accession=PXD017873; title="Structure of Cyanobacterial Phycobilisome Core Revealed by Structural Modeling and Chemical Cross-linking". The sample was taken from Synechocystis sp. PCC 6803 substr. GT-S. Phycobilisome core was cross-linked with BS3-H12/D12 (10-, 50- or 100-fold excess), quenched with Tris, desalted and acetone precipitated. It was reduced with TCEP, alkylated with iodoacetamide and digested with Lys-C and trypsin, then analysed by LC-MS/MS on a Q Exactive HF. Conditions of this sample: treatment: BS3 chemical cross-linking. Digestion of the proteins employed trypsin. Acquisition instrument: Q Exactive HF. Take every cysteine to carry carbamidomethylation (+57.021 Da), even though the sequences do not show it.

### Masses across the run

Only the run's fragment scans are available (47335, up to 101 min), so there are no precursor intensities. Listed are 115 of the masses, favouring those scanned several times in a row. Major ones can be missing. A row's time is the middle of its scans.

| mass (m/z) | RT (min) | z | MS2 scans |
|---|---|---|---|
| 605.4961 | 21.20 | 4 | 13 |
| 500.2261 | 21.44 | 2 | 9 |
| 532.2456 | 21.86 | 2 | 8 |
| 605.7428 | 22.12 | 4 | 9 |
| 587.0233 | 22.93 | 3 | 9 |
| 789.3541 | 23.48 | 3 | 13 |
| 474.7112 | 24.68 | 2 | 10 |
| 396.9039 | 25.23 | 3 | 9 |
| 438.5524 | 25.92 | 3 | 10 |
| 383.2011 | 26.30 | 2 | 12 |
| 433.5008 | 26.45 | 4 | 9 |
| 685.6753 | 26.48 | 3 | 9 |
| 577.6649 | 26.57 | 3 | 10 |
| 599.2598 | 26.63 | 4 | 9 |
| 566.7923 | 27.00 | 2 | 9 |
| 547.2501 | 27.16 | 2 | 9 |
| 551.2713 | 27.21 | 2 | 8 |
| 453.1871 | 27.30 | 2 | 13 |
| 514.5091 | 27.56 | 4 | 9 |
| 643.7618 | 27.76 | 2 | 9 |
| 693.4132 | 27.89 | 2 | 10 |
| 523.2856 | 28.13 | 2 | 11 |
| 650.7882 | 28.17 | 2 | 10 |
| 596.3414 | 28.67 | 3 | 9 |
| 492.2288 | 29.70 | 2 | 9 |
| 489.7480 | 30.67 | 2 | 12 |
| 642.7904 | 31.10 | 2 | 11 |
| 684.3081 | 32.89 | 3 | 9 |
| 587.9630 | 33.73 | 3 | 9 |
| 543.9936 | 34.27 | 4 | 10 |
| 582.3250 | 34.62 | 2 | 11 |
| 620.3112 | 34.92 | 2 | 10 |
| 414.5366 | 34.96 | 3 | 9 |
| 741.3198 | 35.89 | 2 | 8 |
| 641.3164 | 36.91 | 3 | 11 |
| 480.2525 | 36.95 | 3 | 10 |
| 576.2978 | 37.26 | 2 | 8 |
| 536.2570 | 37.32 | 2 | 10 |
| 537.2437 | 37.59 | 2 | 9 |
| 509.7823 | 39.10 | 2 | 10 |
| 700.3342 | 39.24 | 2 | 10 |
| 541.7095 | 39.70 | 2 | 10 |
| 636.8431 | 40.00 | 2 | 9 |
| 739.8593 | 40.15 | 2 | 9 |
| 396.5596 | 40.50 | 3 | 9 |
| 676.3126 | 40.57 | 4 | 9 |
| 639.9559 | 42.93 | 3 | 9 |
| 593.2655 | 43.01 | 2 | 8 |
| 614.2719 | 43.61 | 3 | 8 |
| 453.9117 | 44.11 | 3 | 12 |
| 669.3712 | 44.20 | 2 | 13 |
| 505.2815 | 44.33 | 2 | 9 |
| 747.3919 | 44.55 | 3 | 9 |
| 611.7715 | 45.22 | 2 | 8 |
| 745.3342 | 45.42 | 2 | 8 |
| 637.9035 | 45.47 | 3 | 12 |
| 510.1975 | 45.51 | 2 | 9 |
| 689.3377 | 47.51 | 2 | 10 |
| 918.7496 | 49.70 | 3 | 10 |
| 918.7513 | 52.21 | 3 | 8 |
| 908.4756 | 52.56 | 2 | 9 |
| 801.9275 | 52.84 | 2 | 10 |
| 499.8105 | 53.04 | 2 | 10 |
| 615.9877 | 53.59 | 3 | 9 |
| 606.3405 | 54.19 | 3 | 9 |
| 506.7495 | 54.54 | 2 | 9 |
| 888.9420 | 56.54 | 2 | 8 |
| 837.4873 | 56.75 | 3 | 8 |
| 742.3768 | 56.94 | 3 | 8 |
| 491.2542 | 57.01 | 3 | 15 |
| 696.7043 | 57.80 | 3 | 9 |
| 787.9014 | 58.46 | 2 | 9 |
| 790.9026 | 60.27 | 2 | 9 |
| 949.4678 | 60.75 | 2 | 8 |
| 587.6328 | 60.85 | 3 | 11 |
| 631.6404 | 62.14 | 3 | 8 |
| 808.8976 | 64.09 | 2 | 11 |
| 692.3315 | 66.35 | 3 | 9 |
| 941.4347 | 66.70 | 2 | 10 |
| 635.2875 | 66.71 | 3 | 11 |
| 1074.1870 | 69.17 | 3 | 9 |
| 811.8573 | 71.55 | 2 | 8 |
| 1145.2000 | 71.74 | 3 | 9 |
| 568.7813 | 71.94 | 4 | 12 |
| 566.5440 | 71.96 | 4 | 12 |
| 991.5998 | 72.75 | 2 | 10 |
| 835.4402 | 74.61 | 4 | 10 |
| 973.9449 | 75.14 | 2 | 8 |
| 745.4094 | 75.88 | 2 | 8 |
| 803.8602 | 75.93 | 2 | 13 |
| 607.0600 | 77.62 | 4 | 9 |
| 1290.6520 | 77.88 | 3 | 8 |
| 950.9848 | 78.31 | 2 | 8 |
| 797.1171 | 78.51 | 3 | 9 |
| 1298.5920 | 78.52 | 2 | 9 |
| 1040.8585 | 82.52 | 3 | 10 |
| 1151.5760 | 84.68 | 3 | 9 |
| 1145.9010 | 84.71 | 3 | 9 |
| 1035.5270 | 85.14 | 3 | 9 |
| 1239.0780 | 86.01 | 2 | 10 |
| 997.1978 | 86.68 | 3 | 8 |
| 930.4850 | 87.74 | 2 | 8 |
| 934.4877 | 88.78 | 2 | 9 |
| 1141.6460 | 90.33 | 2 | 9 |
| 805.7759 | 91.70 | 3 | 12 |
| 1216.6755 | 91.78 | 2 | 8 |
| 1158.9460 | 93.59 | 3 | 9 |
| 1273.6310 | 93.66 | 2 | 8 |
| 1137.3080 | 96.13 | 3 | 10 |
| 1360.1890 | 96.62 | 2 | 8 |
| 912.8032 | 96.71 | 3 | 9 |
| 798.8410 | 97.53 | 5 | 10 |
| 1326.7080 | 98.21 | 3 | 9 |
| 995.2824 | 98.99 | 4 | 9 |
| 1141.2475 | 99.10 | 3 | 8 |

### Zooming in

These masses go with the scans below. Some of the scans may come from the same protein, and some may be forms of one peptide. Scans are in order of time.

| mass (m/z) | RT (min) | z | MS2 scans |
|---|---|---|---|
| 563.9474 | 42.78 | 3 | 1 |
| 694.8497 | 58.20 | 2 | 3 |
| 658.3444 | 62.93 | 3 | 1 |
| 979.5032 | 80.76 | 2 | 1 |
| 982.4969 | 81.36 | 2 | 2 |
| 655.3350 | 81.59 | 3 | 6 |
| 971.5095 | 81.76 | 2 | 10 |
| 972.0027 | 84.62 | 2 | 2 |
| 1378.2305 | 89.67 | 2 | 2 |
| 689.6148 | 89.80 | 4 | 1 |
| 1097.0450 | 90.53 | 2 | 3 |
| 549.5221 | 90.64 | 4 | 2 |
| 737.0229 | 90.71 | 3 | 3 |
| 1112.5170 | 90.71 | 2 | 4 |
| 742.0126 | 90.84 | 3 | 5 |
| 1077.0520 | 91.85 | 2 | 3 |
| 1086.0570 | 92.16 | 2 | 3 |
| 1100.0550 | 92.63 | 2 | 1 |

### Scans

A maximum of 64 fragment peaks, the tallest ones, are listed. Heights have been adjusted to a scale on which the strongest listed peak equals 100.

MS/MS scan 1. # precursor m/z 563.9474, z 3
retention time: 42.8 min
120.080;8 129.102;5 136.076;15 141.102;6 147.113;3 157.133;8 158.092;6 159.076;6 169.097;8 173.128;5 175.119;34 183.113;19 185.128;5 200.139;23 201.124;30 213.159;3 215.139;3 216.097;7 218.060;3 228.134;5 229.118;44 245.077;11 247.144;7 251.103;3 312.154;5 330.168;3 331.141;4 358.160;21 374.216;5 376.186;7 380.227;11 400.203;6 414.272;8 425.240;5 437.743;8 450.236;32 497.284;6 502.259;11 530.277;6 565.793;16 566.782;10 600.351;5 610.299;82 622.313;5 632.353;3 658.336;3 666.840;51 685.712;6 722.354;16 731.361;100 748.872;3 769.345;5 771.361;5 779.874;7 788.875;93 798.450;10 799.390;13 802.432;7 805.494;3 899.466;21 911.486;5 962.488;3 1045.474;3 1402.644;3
Top candidate: LDELSEEDRLTVDR
Conf.: 0.99
Source protein: ATP synthase subunit beta (atpD, P26527)
Peak annotations: 731.361 = y12^2, 788.875 = y13^2, 610.299 = y10^2, 666.840 = y11^2, 229.118 = b2, 175.119 = y1, 201.124 = a2, 358.160 = b3, 722.354 = y12-H2O^2, 245.077 = int. DE, 502.259 = y8^2, 380.227 = y6^2, 566.782 = y9^2, 437.743 = y7^2, 779.874 = y13-H2O^2, 158.092 = y1-NH3, 330.168 = a3, 215.139 = int. LT

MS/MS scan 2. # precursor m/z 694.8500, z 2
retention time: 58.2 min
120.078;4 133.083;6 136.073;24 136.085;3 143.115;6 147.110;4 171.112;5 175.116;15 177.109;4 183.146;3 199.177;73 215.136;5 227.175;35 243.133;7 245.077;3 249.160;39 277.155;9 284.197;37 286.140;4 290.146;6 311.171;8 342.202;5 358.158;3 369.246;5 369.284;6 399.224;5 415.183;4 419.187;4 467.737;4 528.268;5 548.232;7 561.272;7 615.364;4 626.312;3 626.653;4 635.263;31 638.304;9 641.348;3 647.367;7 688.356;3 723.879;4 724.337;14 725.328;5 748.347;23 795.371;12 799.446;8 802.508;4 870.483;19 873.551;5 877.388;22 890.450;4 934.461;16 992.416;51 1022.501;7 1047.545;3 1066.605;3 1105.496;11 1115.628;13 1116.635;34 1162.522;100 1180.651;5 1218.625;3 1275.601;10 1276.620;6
Top candidate: ILGLDELSEEDR
Conf.: 0.99
Source protein: ATP synthase subunit beta (atpD, P26527)
Peak annotations: 1162.522 = y10, 992.416 = y8, 284.197 = b3, 227.175 = b2, 635.263 = y5, 748.347 = y6, 877.388 = y7, 1105.496 = y9, 1275.601 = y11, 638.304 = y11^2, 548.232 = y4, 243.133 = int. EL, 290.146 = y2, 171.112 = int. LG, 399.224 = int. LGLD, 419.187 = y3, 286.140 = int. GLD, 415.183 = int. GLDE, 245.077 = int. DE, 358.158 = int. LDE, 641.348 = b6

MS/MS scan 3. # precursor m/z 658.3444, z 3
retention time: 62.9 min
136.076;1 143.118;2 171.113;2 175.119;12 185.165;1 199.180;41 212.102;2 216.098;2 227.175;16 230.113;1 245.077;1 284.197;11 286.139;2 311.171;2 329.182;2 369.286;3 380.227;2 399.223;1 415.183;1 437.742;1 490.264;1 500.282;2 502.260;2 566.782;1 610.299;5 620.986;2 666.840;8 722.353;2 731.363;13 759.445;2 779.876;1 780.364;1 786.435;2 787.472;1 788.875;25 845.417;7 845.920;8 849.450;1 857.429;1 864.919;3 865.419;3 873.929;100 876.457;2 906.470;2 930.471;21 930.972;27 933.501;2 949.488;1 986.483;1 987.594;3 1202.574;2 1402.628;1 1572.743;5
Against scan 1, the neutral mass is about 283.19 Da heavier. Shared peaks include that scan's y6^2, y7^2, y8^2, y9^2, y10^2, y11^2, y12^2 and y13^2.
Top candidate: ILGLDELSEEDRLTVDR
Conf.: 0.99
Source protein: ATP synthase subunit beta (atpD, P26527)
Peak annotations: 873.929 = y15^2, 199.180 = a2, 930.972 = y16^2+i, 788.875 = y13^2, 930.471 = y16^2, 227.175 = b2, 731.363 = y12^2, 175.119 = y1, 284.197 = b3, 666.840 = y11^2, 845.920 = y14^2+i, 845.417 = y14^2, 610.299 = y10^2, 865.419 = y15-NH3^2, 864.919 = y15-H2O^2, 380.227 = y6^2, 143.118 = int. LG-CO, 171.113 = int. LG, 759.445 = y6, 1202.574 = y10-NH3, 286.139 = int. GLD, 502.260 = y8^2, 722.353 = y12-H2O^2, 986.483 = y8-NH3, 437.742 = y7^2, 566.782 = y9^2, 780.364 = y13-NH3^2, 245.077 = int. DE, 490.264 = y4, 415.183 = int. GLDE, 399.223 = int. LGLD, 779.876 = y13-H2O^2

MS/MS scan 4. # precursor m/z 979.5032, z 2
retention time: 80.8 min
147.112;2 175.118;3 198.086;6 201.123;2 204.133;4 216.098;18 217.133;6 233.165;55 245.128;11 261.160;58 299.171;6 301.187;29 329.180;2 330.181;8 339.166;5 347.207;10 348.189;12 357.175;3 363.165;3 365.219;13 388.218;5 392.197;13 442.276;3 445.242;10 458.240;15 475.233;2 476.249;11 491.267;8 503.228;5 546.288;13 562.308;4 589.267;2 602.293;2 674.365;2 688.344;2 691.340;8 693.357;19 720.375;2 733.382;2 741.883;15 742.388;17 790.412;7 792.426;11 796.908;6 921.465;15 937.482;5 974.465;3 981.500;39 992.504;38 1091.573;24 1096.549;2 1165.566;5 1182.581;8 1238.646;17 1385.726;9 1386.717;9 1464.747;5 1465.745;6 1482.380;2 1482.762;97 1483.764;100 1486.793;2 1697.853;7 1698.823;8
Top candidate: FLSQPFFVAEVFTGAP[Oxidation]GK
Conf.: 0.60
Source protein: ATP synthase subunit beta (atpD, P26527), if the peptide is right
Peak annotations: 1483.764 = y14+i, 1482.762 = y14, 261.160 = b2, 233.165 = a2, 992.504 = y10, 1091.573 = y11, 693.357 = y7, 216.098 = int. SQ, 742.388 = y14^2+i, 1238.646 = y12, 741.883 = y14^2, 921.465 = y9, 458.240 = b4-H2O, 546.288 = y6, 392.197 = int. PFF, 348.189 = b3, 245.128 = int. PF, 792.426 = y8, 476.249 = b4, 445.242 = y5, 1385.726 = y13, 491.267 = int. PFFV, 691.340 = int. PFFVAE, 330.181 = b3-H2O, 1697.853 = y16, 217.133 = int. PF-CO, 1465.745 = y14-NH3, 299.171 = y3-H2O, 796.908 = y15-H2O^2, 198.086 = int. SQ-H2O, 1464.747 = y14-H2O, 388.218 = y4, 204.133 = y2, 201.123 = int. LS, 147.112 = y1, 720.375 = b6, 329.180 = int. LSQ

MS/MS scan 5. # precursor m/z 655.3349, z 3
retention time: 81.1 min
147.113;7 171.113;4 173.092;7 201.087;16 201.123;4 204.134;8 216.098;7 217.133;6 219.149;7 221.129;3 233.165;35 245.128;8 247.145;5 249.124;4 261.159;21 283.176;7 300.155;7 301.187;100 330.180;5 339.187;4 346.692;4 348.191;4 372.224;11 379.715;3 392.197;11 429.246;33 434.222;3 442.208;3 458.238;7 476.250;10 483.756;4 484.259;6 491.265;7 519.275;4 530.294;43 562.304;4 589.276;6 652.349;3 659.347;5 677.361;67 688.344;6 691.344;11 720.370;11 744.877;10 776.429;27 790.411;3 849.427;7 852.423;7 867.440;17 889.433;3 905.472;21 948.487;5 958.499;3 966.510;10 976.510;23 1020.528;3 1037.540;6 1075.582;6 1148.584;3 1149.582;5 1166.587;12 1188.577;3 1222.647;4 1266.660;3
Top candidate: FLSQPFFVAEVFTGAPGK plus a sodium ion in place of a proton (+21.982 Da), site not determined
Conf.: 0.90
Source protein: ATP synthase subunit beta (atpD, P26527)
Peak annotations: 301.187 = y3, 677.361 = y7, 530.294 = y6, 233.165 = a2, 429.246 = y5, 776.429 = y8, 261.159 = b2, 867.440 = b7, 720.370 = b6, 392.197 = int. PFF, 372.224 = y4, 476.250 = b4, 966.510 = b8, 744.877 = y14^2, 204.134 = y2, 245.128 = int. PF, 283.176 = y3-H2O, 852.423 = y16^2, 219.149 = int. FV-CO, 491.265 = int. PFFV, 849.427 = b7-H2O, 147.113 = y1, 458.238 = b4-H2O, 216.098 = int. SQ, 1037.540 = b9, 217.133 = int. PF-CO, 247.145 = int. FV, 330.180 = b3-H2O, 659.347 = y7-H2O, 562.304 = int. PFFVA, 249.124 = int. FT, 348.191 = b3, 171.113 = int. VA, 201.123 = int. LS, 339.187 = y7^2, 1188.577 = b10, 221.129 = int. FT-CO, 379.715 = y8-H2O^2

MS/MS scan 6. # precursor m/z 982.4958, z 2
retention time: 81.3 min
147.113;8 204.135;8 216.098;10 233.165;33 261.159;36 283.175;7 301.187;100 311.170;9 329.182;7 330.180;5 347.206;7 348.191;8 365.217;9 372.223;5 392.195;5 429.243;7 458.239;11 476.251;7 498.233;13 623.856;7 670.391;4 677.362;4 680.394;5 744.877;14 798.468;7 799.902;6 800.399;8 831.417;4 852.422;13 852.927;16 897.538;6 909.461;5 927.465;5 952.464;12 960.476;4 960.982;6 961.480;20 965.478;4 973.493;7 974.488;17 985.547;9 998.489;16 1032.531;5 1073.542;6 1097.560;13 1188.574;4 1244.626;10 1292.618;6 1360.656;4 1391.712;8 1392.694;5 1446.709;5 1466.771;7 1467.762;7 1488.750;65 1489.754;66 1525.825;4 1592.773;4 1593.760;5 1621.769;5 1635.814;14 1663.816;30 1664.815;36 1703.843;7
The same neutral mass as scan 5, in a different charge state and at about the same time. Shared peaks include that scan's y1, y2, y3, y4, y5, y7, y14^2 and y16^2.
Top candidate: FLSQPFFVAEVFTGAPGK and a sodium ion in place of a proton (+21.982 Da), position not fixed by the fragments
Conf.: 0.90
Source protein: ATP synthase subunit beta (atpD, P26527)
Peak annotations: 301.187 = y3, 1489.754 = y14+i, 1488.750 = y14, 261.159 = b2, 1664.815 = b15+i, 233.165 = a2, 1663.816 = b15, 852.927 = y16^2+i, 998.489 = y10, 744.877 = y14^2, 1635.814 = a15, 852.422 = y16^2, 1097.560 = y11, 458.239 = b4-H2O, 1244.626 = y12, 216.098 = int. SQ, 311.170 = int. LSQ-H2O, 204.135 = y2, 348.191 = b3, 147.113 = y1, 800.399 = y15-NH3^2, 1391.712 = y13, 1703.843 = y16, 476.251 = b4, 429.243 = y5, 973.493 = p-H2O^2, 329.182 = int. LSQ, 283.175 = y3-H2O, 799.902 = y15-H2O^2, 392.195 = int. PFF, 927.465 = y9, 372.223 = y4, 330.180 = b3-H2O, 1188.574 = b10, 1592.773 = b14, 677.362 = y7

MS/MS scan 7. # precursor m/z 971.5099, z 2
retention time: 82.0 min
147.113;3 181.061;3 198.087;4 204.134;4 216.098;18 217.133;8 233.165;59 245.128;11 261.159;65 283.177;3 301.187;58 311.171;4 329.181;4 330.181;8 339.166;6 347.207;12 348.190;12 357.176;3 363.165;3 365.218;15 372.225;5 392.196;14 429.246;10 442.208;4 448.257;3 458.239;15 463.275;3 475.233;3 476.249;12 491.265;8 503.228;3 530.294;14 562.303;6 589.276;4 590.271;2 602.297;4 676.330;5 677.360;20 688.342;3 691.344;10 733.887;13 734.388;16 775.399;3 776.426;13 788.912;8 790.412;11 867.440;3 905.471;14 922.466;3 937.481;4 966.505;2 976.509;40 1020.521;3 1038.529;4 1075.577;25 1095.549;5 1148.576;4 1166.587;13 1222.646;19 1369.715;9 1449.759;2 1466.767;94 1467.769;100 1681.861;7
Relative to scan 6, this peptide measures about 21.97 Da lighter. Recurring here: that scan's b3, b4, y1, y2, y3, y4, y5 and y7. Shifted by that mass: scan 6's b10 to 1166.587, y10 to 976.509, y11 to 1075.577, y12 to 1222.646, y13 to 1369.715.
Top candidate: FLSQPFFVAEVFTGAPGK
Conf.: 0.99
Source protein: ATP synthase subunit beta (atpD, P26527)
Peak annotations: 1467.769 = y14+i, 1466.767 = y14, 261.159 = b2, 233.165 = a2, 301.187 = y3, 976.509 = y10, 1075.577 = y11, 677.360 = y7, 1222.646 = y12, 216.098 = int. SQ, 734.388 = y14^2+i, 458.239 = b4-H2O, 905.471 = y9, 392.196 = int. PFF, 530.294 = y6, 776.426 = y8, 1166.587 = b10, 733.887 = y14^2, 348.190 = b3, 476.249 = b4, 245.128 = int. PF, 691.344 = int. PFFVAE, 429.246 = y5, 1369.715 = y13, 330.181 = b3-H2O, 491.265 = int. PFFV, 217.133 = int. PF-CO, 788.912 = y15-H2O^2, 1681.861 = y16, 562.303 = int. PFFVA, 372.225 = y4, 198.087 = int. SQ-H2O, 204.134 = y2, 329.181 = int. LSQ, 311.171 = int. LSQ-H2O, 1148.576 = b10-H2O, 448.257 = a4, 283.177 = y3-H2O, 147.113 = y1, 1020.521 = b9-NH3, 867.440 = b7, 966.505 = b8

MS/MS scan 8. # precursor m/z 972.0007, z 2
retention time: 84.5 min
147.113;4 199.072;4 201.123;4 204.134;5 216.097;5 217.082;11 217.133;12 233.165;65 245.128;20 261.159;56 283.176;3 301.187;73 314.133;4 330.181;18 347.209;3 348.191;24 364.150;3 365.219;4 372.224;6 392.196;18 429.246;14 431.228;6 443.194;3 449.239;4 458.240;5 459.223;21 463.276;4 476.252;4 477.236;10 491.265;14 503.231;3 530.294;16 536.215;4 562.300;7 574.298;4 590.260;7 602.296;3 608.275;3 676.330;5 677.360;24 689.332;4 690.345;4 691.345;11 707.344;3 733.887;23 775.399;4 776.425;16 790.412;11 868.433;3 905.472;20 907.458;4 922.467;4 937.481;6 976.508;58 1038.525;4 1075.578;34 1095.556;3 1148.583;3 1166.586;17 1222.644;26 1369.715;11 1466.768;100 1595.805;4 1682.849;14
Against scan 7, the neutral mass is about 0.98 Da heavier. Shared peaks include that scan's y8, y9, y10, y11, y12, y13, y14 and y14^2. Shifted by that mass: scan 7's b4 to 477.236, y16 to 1682.849.
Top candidate: FLSQ[Deamidated]PFFVAEVFTGAPGK
Conf.: 0.99
Source protein: ATP synthase subunit beta (atpD, P26527)
Peak annotations: 1466.768 = y14, 301.187 = y3, 233.165 = a2, 976.508 = y10, 261.159 = b2, 1075.578 = y11, 1222.644 = y12, 677.360 = y7, 348.191 = b3, 733.887 = y14^2, 459.223 = b4-H2O, 245.128 = int. PF, 905.472 = y9, 392.196 = int. PFF, 330.181 = b3-H2O, 776.425 = y8, 530.294 = y6, 429.246 = y5, 1682.849 = y16, 491.265 = int. PFFV, 217.133 = int. PF-CO, 691.345 = int. PFFVAE, 1369.715 = y13, 217.082 = int. SQ[Deamidated], 477.236 = b4, 562.300 = int. PFFVA, 372.224 = y4, 204.134 = y2, 199.072 = int. SQ[Deamidated]-H2O, 449.239 = a4, 147.113 = y1, 314.133 = int. SQ[Deamidated]P, 1038.525 = b9, 1595.805 = y15, 201.123 = int. LS, 283.176 = y3-H2O

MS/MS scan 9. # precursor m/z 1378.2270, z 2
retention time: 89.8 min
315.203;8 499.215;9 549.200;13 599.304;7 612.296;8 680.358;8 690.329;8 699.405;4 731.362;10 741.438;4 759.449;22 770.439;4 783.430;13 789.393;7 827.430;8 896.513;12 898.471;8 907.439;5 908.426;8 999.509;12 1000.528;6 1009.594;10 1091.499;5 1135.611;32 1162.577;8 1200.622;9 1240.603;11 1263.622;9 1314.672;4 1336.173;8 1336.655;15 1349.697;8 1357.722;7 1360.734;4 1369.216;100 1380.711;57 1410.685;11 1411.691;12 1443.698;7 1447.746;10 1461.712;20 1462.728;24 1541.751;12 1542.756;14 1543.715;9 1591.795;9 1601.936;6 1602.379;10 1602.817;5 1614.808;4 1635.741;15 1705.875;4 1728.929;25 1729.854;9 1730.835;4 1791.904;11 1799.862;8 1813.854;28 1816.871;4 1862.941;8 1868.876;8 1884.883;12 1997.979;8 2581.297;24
Against scan 3, the neutral mass is about 782.43 Da heavier. The peaks in common include that scan's y6 and y12^2. Moved by the same mass: that scan's b2 to 1009.594 (b9 here).
Top candidate: ELQDIIAILGLDELSEEDRLTVDR
Conf.: 0.90
Source protein: ATP synthase subunit beta (atpD, P26527)
Peak annotations: 1369.216 = p-H2O^2, 1135.611 = y20^2, 1462.728 = y12+i, 2581.297 = b23, 759.449 = y6, 1461.712 = y12, 783.430 = b7, 896.513 = b8, 1009.594 = b9, 731.362 = y12^2, 1729.854 = y15-NH3, 1443.698 = y12-H2O, 599.304 = b5, 741.438 = y6-H2O, 1314.672 = y11-H2O

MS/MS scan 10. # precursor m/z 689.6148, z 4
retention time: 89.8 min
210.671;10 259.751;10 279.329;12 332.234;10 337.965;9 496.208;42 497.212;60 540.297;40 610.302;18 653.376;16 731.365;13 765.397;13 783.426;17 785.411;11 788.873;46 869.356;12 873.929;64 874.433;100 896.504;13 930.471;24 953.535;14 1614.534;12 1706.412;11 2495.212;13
Same neutral mass as scan 9, at another charge and at about the same time. Shared peaks include that scan's b7, b8 and y12^2.
Top candidate: ELQDIIAILGLDELSEEDRLTVDR
Conf.: 0.90
Source protein: ATP synthase subunit beta (atpD, P26527)
Peak annotations: 874.433 = y15^2+i, 873.929 = y15^2, 788.873 = y13^2, 930.471 = y16^2, 610.302 = y10^2, 783.426 = b7, 896.504 = b8, 731.365 = y12^2

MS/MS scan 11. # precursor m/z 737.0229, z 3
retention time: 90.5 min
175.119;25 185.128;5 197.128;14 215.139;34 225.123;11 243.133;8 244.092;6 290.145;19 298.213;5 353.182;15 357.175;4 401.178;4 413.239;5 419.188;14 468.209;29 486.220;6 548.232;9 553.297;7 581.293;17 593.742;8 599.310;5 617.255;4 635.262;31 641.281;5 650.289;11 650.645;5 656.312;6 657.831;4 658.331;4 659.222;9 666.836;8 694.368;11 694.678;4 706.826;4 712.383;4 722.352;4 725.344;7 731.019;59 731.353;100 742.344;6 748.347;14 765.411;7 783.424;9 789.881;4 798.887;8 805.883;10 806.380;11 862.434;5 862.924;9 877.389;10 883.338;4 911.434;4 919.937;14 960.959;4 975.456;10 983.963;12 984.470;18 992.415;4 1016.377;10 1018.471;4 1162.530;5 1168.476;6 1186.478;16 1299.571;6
Top candidate: unknown

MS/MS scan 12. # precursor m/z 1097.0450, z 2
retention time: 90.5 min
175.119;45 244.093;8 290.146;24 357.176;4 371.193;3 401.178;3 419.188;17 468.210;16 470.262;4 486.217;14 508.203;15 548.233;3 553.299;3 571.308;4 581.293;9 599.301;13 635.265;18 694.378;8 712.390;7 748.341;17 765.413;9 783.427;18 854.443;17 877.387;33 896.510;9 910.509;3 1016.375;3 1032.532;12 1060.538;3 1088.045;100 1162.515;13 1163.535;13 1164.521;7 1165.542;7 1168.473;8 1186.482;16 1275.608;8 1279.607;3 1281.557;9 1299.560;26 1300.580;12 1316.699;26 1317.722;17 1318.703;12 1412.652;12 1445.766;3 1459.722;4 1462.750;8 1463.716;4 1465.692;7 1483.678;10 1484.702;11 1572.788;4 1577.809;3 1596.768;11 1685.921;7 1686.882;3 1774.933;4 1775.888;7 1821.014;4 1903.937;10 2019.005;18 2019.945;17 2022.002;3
Relative to scan 2, this peptide measures about 804.39 Da heavier. Recurring here: that scan's y2, y3, y4, y5, y6, y7, y10 and y11. Shifted by that mass: scan 2's b6 to 1445.766 (b13 here).
Top candidate: ELQDIIAILGLDELSEEDR with a sodium ion in place of a proton (+21.982 Da) (unlocalised)
Conf.: 0.90
Source protein: ATP synthase subunit beta (atpD, P26527)
Peak annotations: 1088.045 = p-H2O^2, 175.119 = y1, 877.387 = y7, 1316.699 = b12, 290.146 = y2, 635.265 = y5, 2019.005 = b18, 419.188 = y3, 748.341 = y6, 508.203 = b4, 1162.515 = y10, 1032.532 = y18^2, 1903.937 = b17, 1275.608 = y11, 1685.921 = y15, 1459.722 = y13, 1572.788 = y14, 1774.933 = b16, 548.233 = y4, 371.193 = b3, 401.178 = y3-H2O, 1445.766 = b13

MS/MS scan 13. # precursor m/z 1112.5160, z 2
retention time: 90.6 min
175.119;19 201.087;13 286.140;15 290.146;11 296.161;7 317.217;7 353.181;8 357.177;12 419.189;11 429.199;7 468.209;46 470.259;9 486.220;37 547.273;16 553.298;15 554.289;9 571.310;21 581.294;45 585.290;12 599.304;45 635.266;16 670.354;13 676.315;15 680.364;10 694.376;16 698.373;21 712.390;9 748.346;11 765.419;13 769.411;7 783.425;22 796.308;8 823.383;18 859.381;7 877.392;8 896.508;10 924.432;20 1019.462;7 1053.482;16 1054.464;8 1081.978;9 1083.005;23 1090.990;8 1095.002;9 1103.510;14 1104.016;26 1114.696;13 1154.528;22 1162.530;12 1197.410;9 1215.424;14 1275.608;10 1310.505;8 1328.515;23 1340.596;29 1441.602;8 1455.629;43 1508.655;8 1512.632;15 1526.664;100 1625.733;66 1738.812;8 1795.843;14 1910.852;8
Against scan 12, this peptide measures about 30.94 Da heavier. Shared peaks include scan 12's y1, y2, y3, y5, y6 and y7.
Top candidate: ELQDIIAILGLDELSEEDR, carrying an iron(III) ion in place of three protons (+52.911 Da) at an undetermined site
Conf.: 0.90
Source protein: ATP synthase subunit beta (atpD, P26527)
Peak annotations: 1625.733 = y14, 468.209 = b4-H2O, 599.304 = b5, 581.294 = b5-H2O, 486.220 = b4, 1104.016 = p-H2O^2+i, 1328.515 = y11, 783.425 = b7, 571.310 = a5, 175.119 = y1, 694.376 = b6-H2O, 635.266 = y5, 1512.632 = y13, 1215.424 = y10, 1103.510 = p-H2O^2, 765.419 = b7-H2O, 357.177 = int. LQD, 419.189 = y3, 748.346 = y6, 290.146 = y2, 896.508 = b8, 470.259 = int. LQDI, 1197.410 = y10-H2O, 712.390 = b6, 1310.505 = y11-H2O, 877.392 = y7, 1738.812 = y15, 1441.602 = y12, 353.181 = b3-H2O, 859.381 = y7-H2O

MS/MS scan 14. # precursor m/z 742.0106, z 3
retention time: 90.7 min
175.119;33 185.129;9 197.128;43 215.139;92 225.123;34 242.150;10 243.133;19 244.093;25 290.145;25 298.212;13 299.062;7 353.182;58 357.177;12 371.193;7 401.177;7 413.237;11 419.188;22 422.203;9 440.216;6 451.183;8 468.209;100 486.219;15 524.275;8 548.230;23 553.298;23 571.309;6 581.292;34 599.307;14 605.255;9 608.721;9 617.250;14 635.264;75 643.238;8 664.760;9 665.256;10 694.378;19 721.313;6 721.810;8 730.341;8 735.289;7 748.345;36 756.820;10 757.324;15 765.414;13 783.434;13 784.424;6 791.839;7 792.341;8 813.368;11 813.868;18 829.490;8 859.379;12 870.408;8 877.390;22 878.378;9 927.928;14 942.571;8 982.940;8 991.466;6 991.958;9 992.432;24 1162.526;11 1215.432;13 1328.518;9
The same neutral mass as scan 13, in a different charge state and at about the same time. The peaks in common include scan 13's y1, y2, y3, y5, y6, y7, y10 and y11.
Top candidate: ELQDIIAILGLDELSEEDR and an iron(III) ion in place of three protons (+52.911 Da), position not fixed by the fragments
Conf.: 0.90
Source protein: ATP synthase subunit beta (atpD, P26527)
Peak annotations: 468.209 = b4-H2O, 215.139 = a2, 635.264 = y5, 353.182 = b3-H2O, 748.345 = y6, 581.292 = b5-H2O, 225.123 = b2-H2O, 175.119 = y1, 290.145 = y2, 244.093 = int. QD, 548.230 = y4, 419.188 = y3, 877.390 = y7, 694.378 = b6-H2O, 243.133 = b2, 813.868 = y14^2+i, 757.324 = y13^2+i, 486.219 = b4, 617.250 = y5-H2O, 599.307 = b5, 298.212 = int. IIA, 765.414 = b7-H2O, 783.434 = b7, 1215.432 = y10, 357.177 = int. LQD, 859.379 = y7-H2O, 813.368 = y14^2, 413.237 = int. DIIA, 242.150 = int. LQ, 756.820 = y13^2, 665.256 = y11^2+i, 664.760 = y11^2, 1328.518 = y11, 185.129 = int. IA, 982.940 = y17-NH3^2, 730.341 = y6-H2O, 721.810 = y12^2+i, 401.177 = y3-H2O, 371.193 = b3, 571.309 = a5, 721.313 = y12^2

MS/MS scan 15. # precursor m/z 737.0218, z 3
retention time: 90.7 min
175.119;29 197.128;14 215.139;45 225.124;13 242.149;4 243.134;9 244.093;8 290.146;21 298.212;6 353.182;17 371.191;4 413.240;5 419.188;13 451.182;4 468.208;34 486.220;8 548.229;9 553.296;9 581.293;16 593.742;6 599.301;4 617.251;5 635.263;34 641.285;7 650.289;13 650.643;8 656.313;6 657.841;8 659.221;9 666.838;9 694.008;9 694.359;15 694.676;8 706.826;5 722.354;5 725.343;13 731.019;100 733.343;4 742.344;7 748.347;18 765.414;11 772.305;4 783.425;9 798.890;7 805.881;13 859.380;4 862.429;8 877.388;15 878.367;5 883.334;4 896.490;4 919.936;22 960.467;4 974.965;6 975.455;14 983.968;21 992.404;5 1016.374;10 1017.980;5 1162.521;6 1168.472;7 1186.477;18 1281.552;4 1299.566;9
Top candidate: unidentified

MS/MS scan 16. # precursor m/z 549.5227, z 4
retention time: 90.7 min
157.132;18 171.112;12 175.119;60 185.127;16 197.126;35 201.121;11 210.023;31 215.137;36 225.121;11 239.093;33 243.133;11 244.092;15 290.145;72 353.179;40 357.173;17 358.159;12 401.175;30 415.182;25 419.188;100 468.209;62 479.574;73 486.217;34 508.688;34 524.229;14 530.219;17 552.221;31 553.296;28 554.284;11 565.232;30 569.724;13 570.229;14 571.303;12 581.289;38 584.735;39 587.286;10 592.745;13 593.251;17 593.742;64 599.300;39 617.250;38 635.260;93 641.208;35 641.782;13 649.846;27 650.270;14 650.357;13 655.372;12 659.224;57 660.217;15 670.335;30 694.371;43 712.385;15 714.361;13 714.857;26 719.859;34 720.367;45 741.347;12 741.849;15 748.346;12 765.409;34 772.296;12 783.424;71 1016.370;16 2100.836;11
Against scan 12, this peptide measures about 1.99 Da heavier. Recurring here: scan 12's y1, y2 and y3.
Top candidate: ELQDIIAILGLDELSEEDR, carrying an aluminium ion in place of three protons (+23.958 Da) at an undetermined site
Conf.: 0.90
Source protein: ATP synthase subunit beta (atpD, P26527)
Peak annotations: 419.188 = y3, 290.145 = y2, 783.424 = b7, 593.742 = y10^2, 468.209 = b4-H2O, 175.119 = y1, 659.224 = y5, 694.371 = b6-H2O, 353.179 = b3-H2O, 584.735 = y10-H2O^2, 599.300 = b5, 581.289 = b5-H2O, 215.137 = a2, 641.208 = y5-H2O, 508.688 = y8^2, 765.409 = b7-H2O, 486.217 = b4, 565.232 = y9^2, 401.175 = y3-H2O, 415.182 = int. GLDE, 157.132 = int. IA-CO, 357.173 = int. LQD, 185.127 = int. IA, 1016.370 = y8, 244.092 = int. QD, 712.385 = b6, 571.303 = a5, 171.112 = int. LG, 772.296 = y6, 358.159 = int. LDE, 225.121 = b2-H2O, 201.121 = int. LS, 243.133 = b2

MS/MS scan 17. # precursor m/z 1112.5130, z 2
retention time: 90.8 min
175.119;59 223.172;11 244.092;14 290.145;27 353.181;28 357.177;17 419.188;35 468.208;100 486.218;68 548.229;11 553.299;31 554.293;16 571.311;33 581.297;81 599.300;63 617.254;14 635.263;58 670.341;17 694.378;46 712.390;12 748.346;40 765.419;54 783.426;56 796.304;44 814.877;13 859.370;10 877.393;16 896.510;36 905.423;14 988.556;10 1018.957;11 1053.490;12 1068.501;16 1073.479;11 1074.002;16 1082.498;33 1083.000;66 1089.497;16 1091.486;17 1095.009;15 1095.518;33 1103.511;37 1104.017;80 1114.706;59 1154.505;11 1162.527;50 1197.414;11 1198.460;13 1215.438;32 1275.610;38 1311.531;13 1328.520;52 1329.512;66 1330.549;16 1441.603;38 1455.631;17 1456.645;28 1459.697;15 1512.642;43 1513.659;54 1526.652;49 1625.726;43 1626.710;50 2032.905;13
Same neutral mass as scan 14, at another charge and at about the same time. Recurring here: scan 14's y2, y3, y4, y5, y6, y7, y10 and y11.
Top candidate: ELQDIIAILGLDELSEEDR with an iron(III) ion in place of three protons (+52.911 Da); the site is not settled
Conf.: 0.90
Source protein: ATP synthase subunit beta (atpD, P26527)
Peak annotations: 468.208 = b4-H2O, 581.297 = b5-H2O, 1104.017 = p-H2O^2+i, 486.218 = b4, 1329.512 = y11+i, 599.300 = b5, 175.119 = y1, 635.263 = y5, 783.426 = b7, 765.419 = b7-H2O, 1328.520 = y11, 694.378 = b6-H2O, 1512.642 = y13, 1625.726 = y14, 748.346 = y6, 1441.603 = y12, 1103.511 = p-H2O^2, 896.510 = b8, 419.188 = y3, 571.311 = a5, 1215.438 = y10, 353.181 = b3-H2O, 290.145 = y2, 357.177 = int. LQD, 877.393 = y7, 617.254 = y5-H2O, 244.092 = int. QD, 2032.905 = b18-NH3, 712.390 = b6, 548.229 = y4, 1197.414 = y10-H2O, 859.370 = y7-H2O

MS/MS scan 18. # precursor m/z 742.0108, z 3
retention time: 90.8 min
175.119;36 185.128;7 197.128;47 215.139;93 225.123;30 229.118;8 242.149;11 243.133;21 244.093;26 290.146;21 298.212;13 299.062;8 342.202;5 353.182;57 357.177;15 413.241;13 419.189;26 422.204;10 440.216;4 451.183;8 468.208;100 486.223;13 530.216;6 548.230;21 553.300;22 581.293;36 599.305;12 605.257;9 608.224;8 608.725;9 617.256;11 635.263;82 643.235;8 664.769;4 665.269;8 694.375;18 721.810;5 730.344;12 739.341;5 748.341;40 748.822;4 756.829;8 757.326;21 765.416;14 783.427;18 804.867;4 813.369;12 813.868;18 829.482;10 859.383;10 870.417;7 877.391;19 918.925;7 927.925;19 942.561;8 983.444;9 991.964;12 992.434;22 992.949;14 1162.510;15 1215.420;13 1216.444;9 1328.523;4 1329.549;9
The same precursor as scan 14 and at about the same time. Shared peaks include scan 14's y5, y6, y7, y10, y11, y11^2, y13^2 and y14^2.
Top candidate: ELQDIIAILGLDELSEEDR with an iron(III) ion in place of three protons (+52.911 Da); the site is not settled
Conf.: 0.90
Source protein: ATP synthase subunit beta (atpD, P26527)
Peak annotations: 468.208 = b4-H2O, 215.139 = a2, 635.263 = y5, 353.182 = b3-H2O, 748.341 = y6, 581.293 = b5-H2O, 175.119 = y1, 225.123 = b2-H2O, 244.093 = int. QD, 419.189 = y3, 290.146 = y2, 548.230 = y4, 243.133 = b2, 877.391 = y7, 783.427 = b7, 813.868 = y14^2+i, 694.375 = b6-H2O, 357.177 = int. LQD, 765.416 = b7-H2O, 1215.420 = y10, 486.223 = b4, 413.241 = int. DIIA, 298.212 = int. IIA, 730.344 = y6-H2O, 599.305 = b5, 813.369 = y14^2, 242.149 = int. LQ, 617.256 = y5-H2O, 859.383 = y7-H2O, 608.725 = y10^2+i, 756.829 = y13^2, 608.224 = y10^2, 229.118 = int. DI, 918.925 = y16-NH3^2, 185.128 = int. IA, 530.216 = y4-H2O, 342.202 = int. DII, 664.769 = y11^2, 804.867 = y14-NH3^2, 1328.523 = y11

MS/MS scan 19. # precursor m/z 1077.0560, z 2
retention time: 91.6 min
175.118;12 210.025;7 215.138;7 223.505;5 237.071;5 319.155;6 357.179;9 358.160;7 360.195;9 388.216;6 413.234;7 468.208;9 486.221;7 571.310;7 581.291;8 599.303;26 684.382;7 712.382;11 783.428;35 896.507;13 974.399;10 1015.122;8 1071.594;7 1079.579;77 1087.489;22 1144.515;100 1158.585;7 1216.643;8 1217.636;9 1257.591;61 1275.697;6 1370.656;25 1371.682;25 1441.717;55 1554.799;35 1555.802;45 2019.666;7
Top candidate: ELQDIIAILGLDELSEED[Dehydrated]R
Conf.: 0.30
Other possibilities: ELQDIIAILGLD[Dehydrated]ELSEEDR - 0.25; ELQDIIAILGLDELS[Dehydrated]EEDR - 0.10; ELQDIIAILGLDELSE[Dehydrated]EDR - 0.05
The peaks do not settle the modification site.
Source protein: ATP synthase subunit beta (atpD, P26527), if the peptide is right
Peak annotations, taking the likeliest candidate: 1144.515 = y10, 1257.591 = y11, 1441.717 = y13, 1555.802 = y14+i, 783.428 = b7, 1554.799 = y14, 599.303 = b5, 1370.656 = y12, 1087.489 = y9, 896.507 = b8, 175.118 = y1, 712.382 = b6, 974.399 = y8, 468.208 = b4-H2O, 357.179 = int. LQD, 581.291 = b5-H2O, 215.138 = a2, 358.160 = int. LDE, 571.310 = a5, 486.221 = b4

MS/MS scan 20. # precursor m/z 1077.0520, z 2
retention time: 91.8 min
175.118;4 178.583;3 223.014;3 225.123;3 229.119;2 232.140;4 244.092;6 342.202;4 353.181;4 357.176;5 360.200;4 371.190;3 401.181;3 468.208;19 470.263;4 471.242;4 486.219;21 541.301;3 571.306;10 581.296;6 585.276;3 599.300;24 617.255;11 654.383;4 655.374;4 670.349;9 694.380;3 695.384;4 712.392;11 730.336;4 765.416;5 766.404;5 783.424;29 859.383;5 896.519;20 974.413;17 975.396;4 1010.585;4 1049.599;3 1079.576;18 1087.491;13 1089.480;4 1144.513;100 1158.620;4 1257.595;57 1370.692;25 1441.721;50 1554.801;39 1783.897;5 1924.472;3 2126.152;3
Relative to scan 16, this peptide measures about 41.97 Da lighter. Recurring here: scan 16's b4, b5, b6, b7 and y1. Shifted by that mass: that scan's y5 to 617.255, y6 to 730.336, y8 to 974.413.
Top candidate: ELQDIIAILGLDELSEED[Dehydrated]R
Conf.: 0.60
Other possibilities: ELQDIIAILGLDELSEE[Dehydrated]DR - 0.15; ELQDIIAILGLDELS[Dehydrated]EEDR - 0.05
The peaks do not settle the modification site.
Source protein: ATP synthase subunit beta (atpD, P26527)
Peak annotations, taking the likeliest candidate: 1144.513 = y10, 1257.595 = y11, 1441.721 = y13, 1554.801 = y14, 783.424 = b7, 1370.692 = y12, 599.300 = b5, 486.219 = b4, 896.519 = b8, 468.208 = b4-H2O, 974.413 = y8, 1087.491 = y9, 617.255 = y5, 712.392 = b6, 571.306 = a5, 581.296 = b5-H2O, 244.092 = int. QD, 859.383 = y7, 357.176 = int. LQD, 765.416 = b7-H2O, 766.404 = b7-NH3, 470.263 = int. LQDI, 730.336 = y6, 353.181 = b3-H2O, 342.202 = int. DII, 471.242 = int. LDEL, 175.118 = y1, 1049.599 = b10-NH3, 694.380 = b6-H2O, 225.123 = b2-H2O, 401.181 = y3, 371.190 = b3, 229.119 = int. DI

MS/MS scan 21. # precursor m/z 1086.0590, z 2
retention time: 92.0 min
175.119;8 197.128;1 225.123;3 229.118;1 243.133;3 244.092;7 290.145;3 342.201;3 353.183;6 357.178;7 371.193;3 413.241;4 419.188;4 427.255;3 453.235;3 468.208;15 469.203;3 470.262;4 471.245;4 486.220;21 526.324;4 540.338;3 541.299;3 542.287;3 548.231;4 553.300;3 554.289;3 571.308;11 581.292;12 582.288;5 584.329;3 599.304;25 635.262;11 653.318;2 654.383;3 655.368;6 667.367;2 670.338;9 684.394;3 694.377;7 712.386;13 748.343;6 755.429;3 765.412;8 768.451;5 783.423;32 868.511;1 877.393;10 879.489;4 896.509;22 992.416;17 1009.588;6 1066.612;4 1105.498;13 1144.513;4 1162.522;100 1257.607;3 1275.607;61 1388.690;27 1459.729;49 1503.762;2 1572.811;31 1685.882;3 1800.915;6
Compared with scan 12, the neutral mass is about 21.97 Da lighter. Shared peaks include that scan's y4, y5, y6, y7, y10, y11, y13 and y14. Moved by the same mass: that scan's b4 to 486.220.
Top candidate: ELQDIIAILGLDELSEEDR
Conf.: 0.99
Source protein: ATP synthase subunit beta (atpD, P26527)
Peak annotations: 1162.522 = y10, 1275.607 = y11, 1459.729 = y13, 783.423 = b7, 1572.811 = y14, 1388.690 = y12, 599.304 = b5, 896.509 = b8, 486.220 = b4, 992.416 = y8, 468.208 = b4-H2O, 1105.498 = y9, 712.386 = b6, 581.292 = b5-H2O, 571.308 = a5, 635.262 = y5, 877.393 = y7, 765.412 = b7-H2O, 175.119 = y1, 357.178 = int. LQD, 244.092 = int. QD, 694.377 = b6-H2O, 353.183 = b3-H2O, 1009.588 = b9, 1800.915 = y16, 748.343 = y6, 413.241 = int. DIIA, 470.262 = int. LQDI, 471.245 = int. LDEL, 548.231 = y4, 1066.612 = b10, 879.489 = b8-NH3, 419.188 = y3, 1144.513 = y10-H2O, 243.133 = b2, 290.145 = y2, 755.429 = a7, 342.201 = int. DII, 1685.882 = y15, 371.193 = b3, 225.123 = b2-H2O, 684.394 = a6, 229.118 = int. DI, 868.511 = a8

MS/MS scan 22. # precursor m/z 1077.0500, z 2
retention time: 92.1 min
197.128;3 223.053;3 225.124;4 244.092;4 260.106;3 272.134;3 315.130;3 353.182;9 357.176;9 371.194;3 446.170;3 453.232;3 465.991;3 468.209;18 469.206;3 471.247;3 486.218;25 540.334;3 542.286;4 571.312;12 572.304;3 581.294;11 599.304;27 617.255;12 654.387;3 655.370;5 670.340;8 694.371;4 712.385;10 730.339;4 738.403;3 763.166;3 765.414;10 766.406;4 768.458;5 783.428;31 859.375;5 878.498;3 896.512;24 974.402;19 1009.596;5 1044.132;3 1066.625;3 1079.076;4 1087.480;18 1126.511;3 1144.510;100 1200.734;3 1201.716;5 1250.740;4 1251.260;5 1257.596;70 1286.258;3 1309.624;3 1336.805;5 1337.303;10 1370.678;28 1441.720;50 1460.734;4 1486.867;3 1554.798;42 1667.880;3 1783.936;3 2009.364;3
Against scan 21, this peptide measures about 18.02 Da lighter. Shared peaks include that scan's b3, b4, b5, b6, b7, b8, b9 and b10. Moved by the same mass: scan 21's y2 to 272.134, y5 to 617.255, y6 to 730.339, y7 to 859.375, y8 to 974.402.
Top candidate: ELQDIIAILGLDELSEED[Dehydrated]R
Conf.: 0.75
Source protein: ATP synthase subunit beta (atpD, P26527), if the peptide is right
Peak annotations: 1144.510 = y10, 1257.596 = y11, 1441.720 = y13, 1554.798 = y14, 783.428 = b7, 1370.678 = y12, 599.304 = b5, 486.218 = b4, 896.512 = b8, 974.402 = y8, 468.209 = b4-H2O, 1087.480 = y9, 571.312 = a5, 617.255 = y5, 581.294 = b5-H2O, 712.385 = b6, 765.414 = b7-H2O, 353.182 = b3-H2O, 357.176 = int. LQD, 1009.596 = b9, 859.375 = y7, 730.339 = y6, 225.124 = b2-H2O, 694.371 = b6-H2O, 244.092 = int. QD, 766.406 = b7-NH3, 471.247 = int. LDEL, 371.194 = b3, 1667.880 = y15, 272.134 = y2, 1066.625 = b10, 878.498 = b8-H2O, 1126.511 = y10-H2O

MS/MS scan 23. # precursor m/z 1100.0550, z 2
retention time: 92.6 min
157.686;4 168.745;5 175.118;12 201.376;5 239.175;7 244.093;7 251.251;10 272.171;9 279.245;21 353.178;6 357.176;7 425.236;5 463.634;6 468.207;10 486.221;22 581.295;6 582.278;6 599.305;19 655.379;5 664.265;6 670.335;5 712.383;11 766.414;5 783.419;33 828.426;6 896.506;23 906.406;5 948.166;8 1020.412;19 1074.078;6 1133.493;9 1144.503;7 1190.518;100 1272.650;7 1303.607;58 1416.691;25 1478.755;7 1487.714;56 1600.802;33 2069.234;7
Against scan 21, the neutral mass is about 27.99 Da heavier. Recurring here: that scan's b4, b5, b6, b7, b8 and y1. Moved by the same mass: that scan's y8 to 1020.412, y9 to 1133.493, y10 to 1190.518, y11 to 1303.607, y12 to 1416.691.
Top candidate: ELQDIIAILGLDELS[Formyl]EEDR
Conf.: 0.80
Source protein: ATP synthase subunit beta (atpD, P26527), if the peptide is right
Peak annotations: 1190.518 = y10, 1303.607 = y11, 1487.714 = y13, 783.419 = b7, 1600.802 = y14, 1416.691 = y12, 896.506 = b8, 486.221 = b4, 599.305 = b5, 1020.412 = y8, 175.118 = y1, 712.383 = b6, 468.207 = b4-H2O, 1133.493 = y9, 357.176 = int. LQD, 244.093 = int. QD, 581.295 = b5-H2O, 353.178 = b3-H2O, 582.278 = b5-NH3

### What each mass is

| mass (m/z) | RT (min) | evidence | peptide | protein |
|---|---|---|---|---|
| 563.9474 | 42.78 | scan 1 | LDELSEEDRLTVDR | atpD |
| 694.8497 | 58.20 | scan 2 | ILGLDELSEEDR | atpD |
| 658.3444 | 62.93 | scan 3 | ILGLDELSEEDRLTVDR | atpD |
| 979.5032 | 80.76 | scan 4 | FLSQPFFVAEVFTGAP[Oxidation]GK (uncertain) | atpD, if the peptide is right |
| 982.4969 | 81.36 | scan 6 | FLSQPFFVAEVFTGAPGK and a sodium ion in place of a proton (+21.982 Da), position not fixed by the fragments | atpD |
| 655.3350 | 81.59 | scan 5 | FLSQPFFVAEVFTGAPGK with a sodium ion in place of a proton (+21.982 Da) (unlocalised) | atpD |
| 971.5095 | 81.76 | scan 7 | FLSQPFFVAEVFTGAPGK | atpD |
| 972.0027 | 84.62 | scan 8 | FLSQ[Deamidated]PFFVAEVFTGAPGK | atpD |
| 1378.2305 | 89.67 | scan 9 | ELQDIIAILGLDELSEEDRLTVDR | atpD |
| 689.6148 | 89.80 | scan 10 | ELQDIIAILGLDELSEEDRLTVDR | atpD |
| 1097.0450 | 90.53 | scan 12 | ELQDIIAILGLDELSEEDR with a sodium ion in place of a proton (+21.982 Da); the site is not settled | atpD |
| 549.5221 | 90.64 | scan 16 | ELQDIIAILGLDELSEEDR, carrying an aluminium ion in place of three protons (+23.958 Da) at an undetermined site | atpD |
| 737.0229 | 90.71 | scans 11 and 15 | not assigned | - |
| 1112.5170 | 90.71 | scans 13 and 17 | ELQDIIAILGLDELSEEDR plus an iron(III) ion in place of three protons (+52.911 Da), site not determined | atpD |
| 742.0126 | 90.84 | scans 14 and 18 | ELQDIIAILGLDELSEEDR + an iron(III) ion in place of three protons (+52.911 Da) (site open) | atpD |
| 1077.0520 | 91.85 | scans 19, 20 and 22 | ELQDIIAILGLDELSEED[Dehydrated]R (uncertain) | atpD, if the peptide is right |
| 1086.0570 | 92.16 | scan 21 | ELQDIIAILGLDELSEEDR | atpD |
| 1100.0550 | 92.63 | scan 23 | ELQDIIAILGLDELS[Formyl]EEDR (uncertain) | atpD, if the peptide is right |

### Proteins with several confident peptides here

- Scans 1, 2, 3, 5, 6, 7, 8, 9, 10, 12, 13, 14, 16, 17, 18, 20 and 21: 6 peptides of ATP synthase subunit beta (atpD, P26527). These scans cover residues 390-413 and 420-437 of its 483 residues. Scans 4, 19, 22 and 23 may belong here too.